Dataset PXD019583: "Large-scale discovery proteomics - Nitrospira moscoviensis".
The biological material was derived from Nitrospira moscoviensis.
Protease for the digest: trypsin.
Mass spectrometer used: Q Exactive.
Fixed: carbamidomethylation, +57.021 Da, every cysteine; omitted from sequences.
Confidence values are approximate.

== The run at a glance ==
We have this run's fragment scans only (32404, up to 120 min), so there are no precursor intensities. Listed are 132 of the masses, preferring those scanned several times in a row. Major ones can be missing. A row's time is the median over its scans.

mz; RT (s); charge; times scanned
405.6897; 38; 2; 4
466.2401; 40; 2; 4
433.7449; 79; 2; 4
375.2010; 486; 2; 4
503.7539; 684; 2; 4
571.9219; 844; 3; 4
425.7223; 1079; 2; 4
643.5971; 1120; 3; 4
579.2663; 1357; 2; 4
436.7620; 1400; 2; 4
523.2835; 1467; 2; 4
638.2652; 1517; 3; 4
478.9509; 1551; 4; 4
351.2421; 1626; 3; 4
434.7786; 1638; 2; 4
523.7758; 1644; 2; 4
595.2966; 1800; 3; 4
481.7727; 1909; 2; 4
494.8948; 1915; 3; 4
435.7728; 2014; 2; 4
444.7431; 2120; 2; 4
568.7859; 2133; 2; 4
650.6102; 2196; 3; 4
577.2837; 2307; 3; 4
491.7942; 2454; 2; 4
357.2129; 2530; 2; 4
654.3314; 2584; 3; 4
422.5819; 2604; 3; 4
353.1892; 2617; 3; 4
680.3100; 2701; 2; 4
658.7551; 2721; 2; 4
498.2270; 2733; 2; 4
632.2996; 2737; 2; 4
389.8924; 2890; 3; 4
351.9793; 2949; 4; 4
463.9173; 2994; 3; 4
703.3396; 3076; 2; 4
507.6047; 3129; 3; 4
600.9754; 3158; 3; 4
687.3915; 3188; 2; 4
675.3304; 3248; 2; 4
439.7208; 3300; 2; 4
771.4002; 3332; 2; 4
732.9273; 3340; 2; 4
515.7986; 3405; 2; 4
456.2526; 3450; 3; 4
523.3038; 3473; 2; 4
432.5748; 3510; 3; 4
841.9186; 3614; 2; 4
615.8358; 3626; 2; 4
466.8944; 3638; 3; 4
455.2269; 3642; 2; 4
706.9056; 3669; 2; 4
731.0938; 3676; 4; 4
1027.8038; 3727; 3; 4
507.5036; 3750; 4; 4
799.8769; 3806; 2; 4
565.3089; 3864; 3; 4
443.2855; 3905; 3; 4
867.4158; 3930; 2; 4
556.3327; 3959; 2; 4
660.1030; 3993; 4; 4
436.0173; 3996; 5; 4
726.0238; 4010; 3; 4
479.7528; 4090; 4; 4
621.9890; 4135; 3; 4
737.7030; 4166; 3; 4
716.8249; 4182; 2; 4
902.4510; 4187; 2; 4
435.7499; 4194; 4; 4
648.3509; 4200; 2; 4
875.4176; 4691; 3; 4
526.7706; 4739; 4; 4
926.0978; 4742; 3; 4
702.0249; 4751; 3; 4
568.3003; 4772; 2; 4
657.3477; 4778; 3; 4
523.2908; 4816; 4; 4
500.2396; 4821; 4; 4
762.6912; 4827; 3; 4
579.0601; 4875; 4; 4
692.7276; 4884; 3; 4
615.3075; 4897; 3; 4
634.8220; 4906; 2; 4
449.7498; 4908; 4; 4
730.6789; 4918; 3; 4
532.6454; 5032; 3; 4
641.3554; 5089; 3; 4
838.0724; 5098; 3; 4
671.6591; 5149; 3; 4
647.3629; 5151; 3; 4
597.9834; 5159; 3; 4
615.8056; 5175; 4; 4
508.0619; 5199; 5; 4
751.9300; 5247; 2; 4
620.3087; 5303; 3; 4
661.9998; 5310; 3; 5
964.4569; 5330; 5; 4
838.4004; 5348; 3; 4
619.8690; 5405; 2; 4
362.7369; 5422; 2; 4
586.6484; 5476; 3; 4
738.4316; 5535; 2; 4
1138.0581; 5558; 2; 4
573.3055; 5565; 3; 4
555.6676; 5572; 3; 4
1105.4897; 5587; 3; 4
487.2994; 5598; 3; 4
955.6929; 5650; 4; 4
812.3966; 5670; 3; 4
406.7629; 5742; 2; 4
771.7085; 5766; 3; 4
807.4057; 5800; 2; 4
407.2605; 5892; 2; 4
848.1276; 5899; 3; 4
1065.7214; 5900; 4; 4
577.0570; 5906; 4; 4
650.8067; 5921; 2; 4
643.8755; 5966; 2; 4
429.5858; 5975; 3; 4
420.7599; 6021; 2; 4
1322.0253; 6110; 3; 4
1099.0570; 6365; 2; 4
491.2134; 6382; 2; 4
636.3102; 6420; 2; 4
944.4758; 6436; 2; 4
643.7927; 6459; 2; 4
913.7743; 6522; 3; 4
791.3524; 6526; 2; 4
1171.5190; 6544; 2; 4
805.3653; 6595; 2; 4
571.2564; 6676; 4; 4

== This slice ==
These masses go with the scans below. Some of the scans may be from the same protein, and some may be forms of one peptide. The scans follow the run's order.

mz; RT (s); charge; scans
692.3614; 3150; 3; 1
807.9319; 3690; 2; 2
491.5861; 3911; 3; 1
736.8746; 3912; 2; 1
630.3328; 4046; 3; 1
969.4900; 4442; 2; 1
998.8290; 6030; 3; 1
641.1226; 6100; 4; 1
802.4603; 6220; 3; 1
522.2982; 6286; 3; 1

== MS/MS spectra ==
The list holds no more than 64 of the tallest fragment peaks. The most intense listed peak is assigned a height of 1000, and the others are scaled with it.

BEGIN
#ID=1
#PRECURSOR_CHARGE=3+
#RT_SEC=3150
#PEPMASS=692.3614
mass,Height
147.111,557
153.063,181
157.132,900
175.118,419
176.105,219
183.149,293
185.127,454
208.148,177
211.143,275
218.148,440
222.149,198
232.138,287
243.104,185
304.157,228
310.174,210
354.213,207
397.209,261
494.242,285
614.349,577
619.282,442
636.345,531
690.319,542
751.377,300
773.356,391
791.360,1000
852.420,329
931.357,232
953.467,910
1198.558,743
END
Peak annotations: 147.111 (y1+ +K), 218.148 (y2+ +A), 614.349 (y6+), 619.282 (b5+), 690.319 (b6+ +A), 791.360 (b7+ +T), 773.356 (b7-H2O+), 494.242 (b9-H2O++), 354.213 (int(AGKP)), 397.209 (int(PIAD))
Ranking: {"RDEFAATITAEAGKPIADAK": 0.90}
Protein: NAD-dependent aldehyde dehydrogenase (NITMOv2_4299, A0A0K2GIB6)

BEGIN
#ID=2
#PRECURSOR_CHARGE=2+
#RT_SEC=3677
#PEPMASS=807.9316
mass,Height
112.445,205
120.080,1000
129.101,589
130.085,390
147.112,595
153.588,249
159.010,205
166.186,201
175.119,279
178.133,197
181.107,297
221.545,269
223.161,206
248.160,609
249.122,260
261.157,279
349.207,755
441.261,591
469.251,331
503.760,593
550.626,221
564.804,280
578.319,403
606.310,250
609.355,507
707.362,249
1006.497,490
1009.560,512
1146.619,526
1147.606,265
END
Peak annotations: 147.112 (y1+ +K), 248.160 (y2+ +T), 349.207 (y3+ +T), 609.355 (y5+ +LF), 1009.560 (y9+), 1146.619 (y10+ +H), 261.157 (b2+ +IF), 469.251 (b4+ +AH), 606.310 (b5+ +H), 707.362 (b6+ +T), 1006.497 (b9+ +IAD), 503.760 (b9++), 129.101 (y1-H2O+), 130.085 (y1-NH3+), 564.804 (y10-H2O++), 441.261 (a4+), 578.319 (a5+), 249.122 (int(FT)), 120.080 (Imm-F)
Ranking: {"IFAHHTIADLFTTK": 0.99}
Protein: NAD-dependent aldehyde dehydrogenase (NITMOv2_4299, A0A0K2GIB6)

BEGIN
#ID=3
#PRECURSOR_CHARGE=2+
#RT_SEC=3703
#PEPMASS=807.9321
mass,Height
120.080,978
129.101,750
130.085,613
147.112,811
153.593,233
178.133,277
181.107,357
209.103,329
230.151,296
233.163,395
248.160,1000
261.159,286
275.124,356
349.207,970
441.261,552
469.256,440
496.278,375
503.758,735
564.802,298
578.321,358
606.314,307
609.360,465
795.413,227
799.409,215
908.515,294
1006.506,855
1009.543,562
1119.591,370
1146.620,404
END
The same precursor as scan 2 and at about the same time. Shared peaks include that scan's b9+, b9++, y1+, y2+, y3+, y5+, y9+ and y10+.
Peak annotations: 147.112 (y1+ +K), 248.160 (y2+ +T), 349.207 (y3+ +T), 496.278 (y4+ +F), 609.360 (y5+ +L), 795.413 (y7+ +AD), 908.515 (y8+ +I), 1009.543 (y9+ +T), 1146.620 (y10+ +H), 261.159 (b2+ +IF), 469.256 (b4+ +AH), 606.314 (b5+ +H), 1006.506 (b9+), 503.758 (b9++), 1119.591 (b10+ +L), 129.101 (y1-H2O+), 130.085 (y1-NH3+), 230.151 (y2-H2O+), 564.802 (y10-H2O++), 233.163 (a2+), 441.261 (a4+), 578.321 (a5+), 799.409 (prec-NH3++), 181.107 (int(AH-CO)), 209.103 (int(AH)), 275.124 (int(HH)), 120.080 (Imm-F)
Ranking: {"IFAHHTIADLFTTK": 0.99}
Protein: NAD-dependent aldehyde dehydrogenase (NITMOv2_4299, A0A0K2GIB6)

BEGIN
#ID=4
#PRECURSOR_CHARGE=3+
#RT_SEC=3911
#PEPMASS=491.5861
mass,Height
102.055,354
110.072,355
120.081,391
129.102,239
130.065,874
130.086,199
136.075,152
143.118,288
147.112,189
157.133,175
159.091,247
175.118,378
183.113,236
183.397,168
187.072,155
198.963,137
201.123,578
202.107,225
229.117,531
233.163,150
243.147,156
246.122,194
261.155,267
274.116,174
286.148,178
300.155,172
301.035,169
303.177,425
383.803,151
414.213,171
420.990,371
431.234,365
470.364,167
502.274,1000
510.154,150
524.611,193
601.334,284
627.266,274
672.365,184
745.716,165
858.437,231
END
Peak annotations: 175.118 (y1+ +R), 303.177 (y3+ +GA), 431.234 (y4+ +Q), 502.274 (y5+ +A), 601.334 (y6+ +V), 858.437 (y9+ +GEA), 229.117 (b2+ +VE), 286.148 (y3-NH3+), 201.123 (a2+), 300.155 (int(IGE)), 102.055 (Imm-E), 159.091 (Imm-W)
Ranking: {"VESWIGEAVAQGAR": 0.99}
Protein: NAD-dependent aldehyde dehydrogenase (NITMOv2_4299, A0A0K2GIB6)

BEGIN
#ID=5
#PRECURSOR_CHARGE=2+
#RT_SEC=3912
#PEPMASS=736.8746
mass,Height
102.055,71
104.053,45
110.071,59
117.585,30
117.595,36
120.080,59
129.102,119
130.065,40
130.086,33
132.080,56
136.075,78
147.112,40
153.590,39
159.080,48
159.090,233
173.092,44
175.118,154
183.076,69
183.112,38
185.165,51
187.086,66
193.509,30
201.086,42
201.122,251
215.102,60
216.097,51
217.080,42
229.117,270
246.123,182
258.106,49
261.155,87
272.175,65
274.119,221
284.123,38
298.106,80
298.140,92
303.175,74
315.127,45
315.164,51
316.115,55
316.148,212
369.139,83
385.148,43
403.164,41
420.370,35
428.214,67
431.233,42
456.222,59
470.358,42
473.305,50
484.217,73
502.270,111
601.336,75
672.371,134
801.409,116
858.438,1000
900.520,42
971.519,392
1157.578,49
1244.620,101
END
The same neutral mass as scan 4, at another charge and at about the same time. Recurring here: that scan's b2+, y1+, y3+, y4+, y5+, y6+ and y9+.
Peak annotations: 175.118 (y1+ +R), 303.175 (y3+ +GA), 431.233 (y4+ +Q), 502.270 (y5+ +A), 601.336 (y6+ +V), 672.371 (y7+ +A), 801.409 (y8+ +E), 858.438 (y9+ +G), 971.519 (y10+ +I), 1244.620 (y12+ +SW), 229.117 (b2+ +VE), 316.148 (b3+ +S), 298.140 (b3-H2O+), 484.217 (b4-H2O+), 201.122 (a2+), 173.092 (int(EA-CO)), 183.076 (int(EA-H2O)), 201.086 (int(EA)), 217.080 (int(ES)), 246.123 (int(SW-CO)), 258.106 (int(GEA)), 274.119 (int(SW)), 102.055 (Imm-E), 159.090 (Imm-W)
Ranking: {"VESWIGEAVAQGAR": 0.99}
Protein: NAD-dependent aldehyde dehydrogenase (NITMOv2_4299, A0A0K2GIB6)

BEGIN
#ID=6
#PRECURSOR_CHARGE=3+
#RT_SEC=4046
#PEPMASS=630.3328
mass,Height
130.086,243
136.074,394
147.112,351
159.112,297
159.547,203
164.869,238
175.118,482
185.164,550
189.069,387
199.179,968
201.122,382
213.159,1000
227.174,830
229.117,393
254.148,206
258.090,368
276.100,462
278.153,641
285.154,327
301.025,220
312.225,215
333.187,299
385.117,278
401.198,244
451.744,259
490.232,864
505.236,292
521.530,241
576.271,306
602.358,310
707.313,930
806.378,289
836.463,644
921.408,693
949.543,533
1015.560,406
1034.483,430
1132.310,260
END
Peak annotations: 147.112 (y1+ +K), 278.153 (y2+ +M), 490.232 (y4+ +PD), 451.744 (y8++), 1015.560 (y9+ +L), 189.069 (b2+ +MG), 276.100 (b3+ +S), 130.086 (y1-NH3+), 258.090 (b3-H2O+), 285.154 (int(ANV))
Ranking: {"MGSVVEATVLANVKPDMK": 0.90}
Protein: NAD-dependent aldehyde dehydrogenase (NITMOv2_4299, A0A0K2GIB6)
Probably co-isolated: VLVIAYSAVGIR, charge 2, m/z 630.89; its peaks: 175.118 (y1+), 213.159 (b2+), 312.225 (b3+), 602.358 (y6+), 836.463 (y8+), 949.543 (y9+)

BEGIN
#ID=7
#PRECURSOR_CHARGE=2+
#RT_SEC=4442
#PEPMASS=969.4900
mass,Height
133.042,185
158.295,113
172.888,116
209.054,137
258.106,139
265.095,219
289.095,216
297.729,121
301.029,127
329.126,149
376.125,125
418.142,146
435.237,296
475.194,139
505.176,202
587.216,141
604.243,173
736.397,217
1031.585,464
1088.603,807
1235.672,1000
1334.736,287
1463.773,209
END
Peak annotations: 435.237 (y3+ +PYR), 736.397 (y6+ +TVT), 1031.585 (y9+ +PVV), 1088.603 (y10+ +G), 1235.672 (y11+ +F), 1334.736 (y12+ +V), 1463.773 (y13+ +E), 475.194 (b4+), 604.243 (b5+ +E), 329.126 (b3-H2O+), 587.216 (b5-NH3+), 258.106 (int(QE)), 289.095 (int(CQ)), 376.125 (int(SCQ)), 133.042 (Imm-C(cam))
Ranking: {"VSCQEVFGPVVTVTPYR": 0.90}
Protein: NAD-dependent aldehyde dehydrogenase (NITMOv2_4299, A0A0K2GIB6)

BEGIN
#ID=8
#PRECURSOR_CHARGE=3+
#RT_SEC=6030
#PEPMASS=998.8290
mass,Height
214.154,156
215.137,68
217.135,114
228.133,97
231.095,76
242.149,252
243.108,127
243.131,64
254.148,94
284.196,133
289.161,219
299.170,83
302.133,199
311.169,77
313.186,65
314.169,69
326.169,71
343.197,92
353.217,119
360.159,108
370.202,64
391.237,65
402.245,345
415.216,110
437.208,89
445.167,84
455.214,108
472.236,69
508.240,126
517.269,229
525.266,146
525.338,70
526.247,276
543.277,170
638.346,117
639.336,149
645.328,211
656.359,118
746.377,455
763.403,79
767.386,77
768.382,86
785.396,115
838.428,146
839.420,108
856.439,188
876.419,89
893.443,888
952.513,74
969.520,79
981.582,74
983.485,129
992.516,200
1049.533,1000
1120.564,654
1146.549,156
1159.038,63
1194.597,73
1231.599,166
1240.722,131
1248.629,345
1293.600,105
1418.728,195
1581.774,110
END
Peak annotations: 289.161 (y2+ +NR), 402.245 (y3+ +I), 517.269 (y4+ +D), 645.328 (y5+ +Q), 746.377 (y6+ +T), 893.443 (y7+ +F), 992.516 (y8+ +V), 1049.533 (y9+ +G), 525.266 (y9++), 1120.564 (y10+ +A), 1248.629 (y11+ +Q), 1418.728 (y13+ +GL), 1581.774 (y14+ +Y), 242.149 (b2+ +QL), 343.197 (b3+ +T), 472.236 (b4+ +E), 543.277 (b5+ +A), 656.359 (b6+ +I), 785.396 (b7+ +E), 856.439 (b8+ +A), 969.520 (b9+ +L), 876.419 (y7-NH3+), 1231.599 (y11-NH3+), 326.169 (b3-NH3+), 455.214 (b4-NH3+), 526.247 (b5-NH3+), 638.346 (b6-H2O+), 639.336 (b6-NH3+), 767.386 (b7-H2O+), 768.382 (b7-NH3+), 838.428 (b8-H2O+), 839.420 (b8-NH3+), 1194.597 (b11-NH3+), 214.154 (a2+), 215.137 (int(LT)), 228.133 (int(LN)), 231.095 (int(TE)), 243.108 (int(NQ)), 243.131 (int(IE)), 299.170 (int(ALN)), 302.133 (int(TEA)), 313.186 (int(LQA)), 314.169 (int(EAI)), 415.216 (int(LTEA)), 445.167 (int(NQSD))
Ranking: {"QLTEAIEALNQSDYGLQAGVFTQDINR": 0.99}
Protein: NAD-dependent aldehyde dehydrogenase (NITMOv2_4299, A0A0K2GIB6)

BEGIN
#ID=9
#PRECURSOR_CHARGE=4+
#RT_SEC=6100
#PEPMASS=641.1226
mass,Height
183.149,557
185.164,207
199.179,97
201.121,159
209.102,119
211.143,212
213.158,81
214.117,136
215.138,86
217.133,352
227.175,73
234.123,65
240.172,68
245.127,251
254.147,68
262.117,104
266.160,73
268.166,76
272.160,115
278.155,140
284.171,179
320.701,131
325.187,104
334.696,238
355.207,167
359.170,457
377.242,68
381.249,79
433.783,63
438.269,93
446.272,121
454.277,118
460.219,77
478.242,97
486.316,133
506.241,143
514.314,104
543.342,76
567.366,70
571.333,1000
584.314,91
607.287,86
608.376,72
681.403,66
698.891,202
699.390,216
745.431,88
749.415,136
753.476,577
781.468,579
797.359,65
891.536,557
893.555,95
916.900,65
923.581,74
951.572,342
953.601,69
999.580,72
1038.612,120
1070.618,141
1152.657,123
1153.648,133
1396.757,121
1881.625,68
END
Peak annotations: 284.171 (y2+ +HK), 355.207 (y3+ +A), 454.277 (y4+ +V), 567.366 (y5+ +L), 681.403 (y6+ +N), 891.536 (y8+ +PL), 446.272 (y8++), 1038.612 (y9+ +F), 1152.657 (y10+ +N), 1396.757 (y12+ +PF), 698.891 (y12++), 749.415 (y13++ +T), 201.121 (b3++ +RFP), 514.314 (b4+ +I), 571.333 (b5+ +G), 334.696 (b6++ +P), 781.468 (b7+ +I), 951.572 (b9+ +LG), 266.160 (y2-H2O+), 486.316 (a4+), 543.342 (a5+), 753.476 (a7+), 923.581 (a9+), 183.149 (int(PI-CO)), 185.164 (int(LV-CO)), 199.179 (int(IL-CO)), 209.102 (int(AH)), 211.143 (int(PI)), 213.158 (int(LV)), 215.138 (int(IT)), 217.133 (int(FP-CO)), 227.175 (int(IL)), 234.123 (int(FN-CO)), 245.127 (int(FP)), 254.147 (int(GIT-H2O)), 262.117 (int(FN)), 268.166 (int(PIG)), 272.160 (int(GIT)), 325.187 (int(PLN)), 359.170 (int(PFN)), 381.249 (int(IGPI)), 438.269 (int(PLNL)), 460.219 (int(TPFN)), 506.241 (int(PFNF)), 608.376 (int(PLNLVA)), 699.390 (y12++ M+1)
Ranking: {"RFPIGPILGITPFNFPLNLVAHK": 0.99}
Protein: NAD-dependent aldehyde dehydrogenase (NITMOv2_4299, A0A0K2GIB6)

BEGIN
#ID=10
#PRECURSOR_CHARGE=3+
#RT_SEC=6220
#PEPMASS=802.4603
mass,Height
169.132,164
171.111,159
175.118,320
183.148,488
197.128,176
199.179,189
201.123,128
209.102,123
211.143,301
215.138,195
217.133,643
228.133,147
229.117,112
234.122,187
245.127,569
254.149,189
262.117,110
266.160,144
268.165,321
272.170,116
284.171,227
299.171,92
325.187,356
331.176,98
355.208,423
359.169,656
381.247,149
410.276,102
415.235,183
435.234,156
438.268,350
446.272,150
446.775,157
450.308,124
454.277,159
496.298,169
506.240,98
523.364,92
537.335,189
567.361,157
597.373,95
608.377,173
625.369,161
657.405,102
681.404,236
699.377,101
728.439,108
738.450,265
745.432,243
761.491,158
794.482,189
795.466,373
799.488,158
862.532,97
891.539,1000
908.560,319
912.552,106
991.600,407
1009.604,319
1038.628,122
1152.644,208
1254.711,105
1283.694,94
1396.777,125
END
Against scan 9, this peptide measures about 156.10 Da lighter. The peaks in common include that scan's y3+, y4+, y5+, y6+, y8+, y8++, y10+ and y12+. Moved by the same mass: scan 9's b5+ to 415.235 (b4+ here), b7+ to 625.369 (b6+ here), b9+ to 795.466 (b8+ here).
Peak annotations: 284.171 (y2+ +HK), 355.208 (y3+ +A), 454.277 (y4+ +V), 567.361 (y5+ +L), 681.404 (y6+ +N), 794.482 (y7+ +L), 891.539 (y8+ +P), 446.272 (y8++), 1152.644 (y10+ +NF), 1396.777 (y12+ +PF), 245.127 (b2+ +FP), 415.235 (b4+ +IG), 625.369 (b6+ +PI), 738.450 (b7+ +L), 795.466 (b8+ +G), 908.560 (b9+ +I), 1009.604 (b10+ +T), 266.160 (y2-H2O+), 991.600 (b10-H2O+), 217.133 (a2+), 597.373 (a6+), 171.111 (int(IG)), 183.148 (int(PI-CO)), 197.128 (int(IT-H2O)), 209.102 (int(AH)), 211.143 (int(PI)), 215.138 (int(IT)), 228.133 (int(LN)), 234.122 (int(FN-CO)), 262.117 (int(FN)), 268.165 (int(PIG)), 325.187 (int(PLN)), 359.169 (int(PFN)), 381.247 (int(IGPI)), 438.268 (int(PLNL)), 506.240 (int(PFNF)), 537.335 (int(PLNLV)), 608.377 (int(PLNLVA)), 446.775 (y8++ M+1)
Ranking: {"FPIGPILGITPFNFPLNLVAHK": 0.98}
Protein: NAD-dependent aldehyde dehydrogenase (NITMOv2_4299, A0A0K2GIB6)

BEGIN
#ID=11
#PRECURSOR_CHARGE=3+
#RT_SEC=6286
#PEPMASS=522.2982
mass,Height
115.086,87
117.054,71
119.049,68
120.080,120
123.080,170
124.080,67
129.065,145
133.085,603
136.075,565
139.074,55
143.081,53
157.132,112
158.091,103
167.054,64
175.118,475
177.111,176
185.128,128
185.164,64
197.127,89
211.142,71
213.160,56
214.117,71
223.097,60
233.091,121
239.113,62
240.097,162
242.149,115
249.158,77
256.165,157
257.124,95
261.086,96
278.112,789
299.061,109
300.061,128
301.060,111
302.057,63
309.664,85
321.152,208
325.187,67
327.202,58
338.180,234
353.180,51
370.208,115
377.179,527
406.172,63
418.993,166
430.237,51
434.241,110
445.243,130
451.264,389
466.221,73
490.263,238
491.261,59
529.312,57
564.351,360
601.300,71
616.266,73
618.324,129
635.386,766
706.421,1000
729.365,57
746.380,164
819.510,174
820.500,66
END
Peak annotations: 175.118 (y1+ +R), 338.180 (y2+ +Y), 451.264 (y3+ +L), 564.351 (y4+ +L), 635.386 (y5+ +A), 706.421 (y6+ +A), 819.510 (y7+ +I), 278.112 (b2+ +YN), 377.179 (b3+ +V), 490.263 (b4+ +L), 618.324 (b5+ +Q), 746.380 (b6+ +Q), 158.091 (y1-NH3+), 321.152 (y2-NH3+), 434.241 (y3-NH3+), 261.086 (b2-NH3+), 601.300 (b5-NH3+), 115.086 (int(AA-CO)), 143.081 (int(AA)), 157.132 (int(IA-CO)), 185.128 (int(IA)), 185.164 (int(VL-CO)), 213.160 (int(VL)), 214.117 (int(NV)), 242.149 (int(LQ)), 256.165 (int(IAA)), 257.124 (int(QQ)), 327.202 (int(NVL)), 370.208 (int(LQQ)), 136.075 (Imm-Y)
Ranking: {"YNVLQQIAALLYR": 0.99}
Protein: NAD-dependent aldehyde dehydrogenase (NITMOv2_4299, A0A0K2GIB6)

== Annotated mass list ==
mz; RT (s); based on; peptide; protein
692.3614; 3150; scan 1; RDEFAATITAEAGKPIADAK; NAD-dependent aldehyde dehydrogenase (A0A0K2GIB6)
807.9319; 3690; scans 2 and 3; IFAHHTIADLFTTK; NAD-dependent aldehyde dehydrogenase (A0A0K2GIB6)
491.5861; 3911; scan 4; VESWIGEAVAQGAR; NAD-dependent aldehyde dehydrogenase (A0A0K2GIB6)
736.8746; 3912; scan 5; VESWIGEAVAQGAR; NAD-dependent aldehyde dehydrogenase (A0A0K2GIB6)
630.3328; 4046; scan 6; MGSVVEATVLANVKPDMK; NAD-dependent aldehyde dehydrogenase (A0A0K2GIB6)
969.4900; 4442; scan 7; VSCQEVFGPVVTVTPYR; NAD-dependent aldehyde dehydrogenase (A0A0K2GIB6)
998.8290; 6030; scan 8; QLTEAIEALNQSDYGLQAGVFTQDINR; NAD-dependent aldehyde dehydrogenase (A0A0K2GIB6)
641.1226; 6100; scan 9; RFPIGPILGITPFNFPLNLVAHK; NAD-dependent aldehyde dehydrogenase (A0A0K2GIB6)
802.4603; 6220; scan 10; FPIGPILGITPFNFPLNLVAHK; NAD-dependent aldehyde dehydrogenase (A0A0K2GIB6)
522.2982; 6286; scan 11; YNVLQQIAALLYR; NAD-dependent aldehyde dehydrogenase (A0A0K2GIB6)

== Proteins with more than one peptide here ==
- Scans 1, 2, 3, 4, 5, 6, 7, 8, 9, 10 and 11: 9 peptides of NAD-dependent aldehyde dehydrogenase (NITMOv2_4299, A0A0K2GIB6). These scans cover residues 65-77, 79-98, 140-162, 288-301, 333-346 and 354-415 of its 480 residues.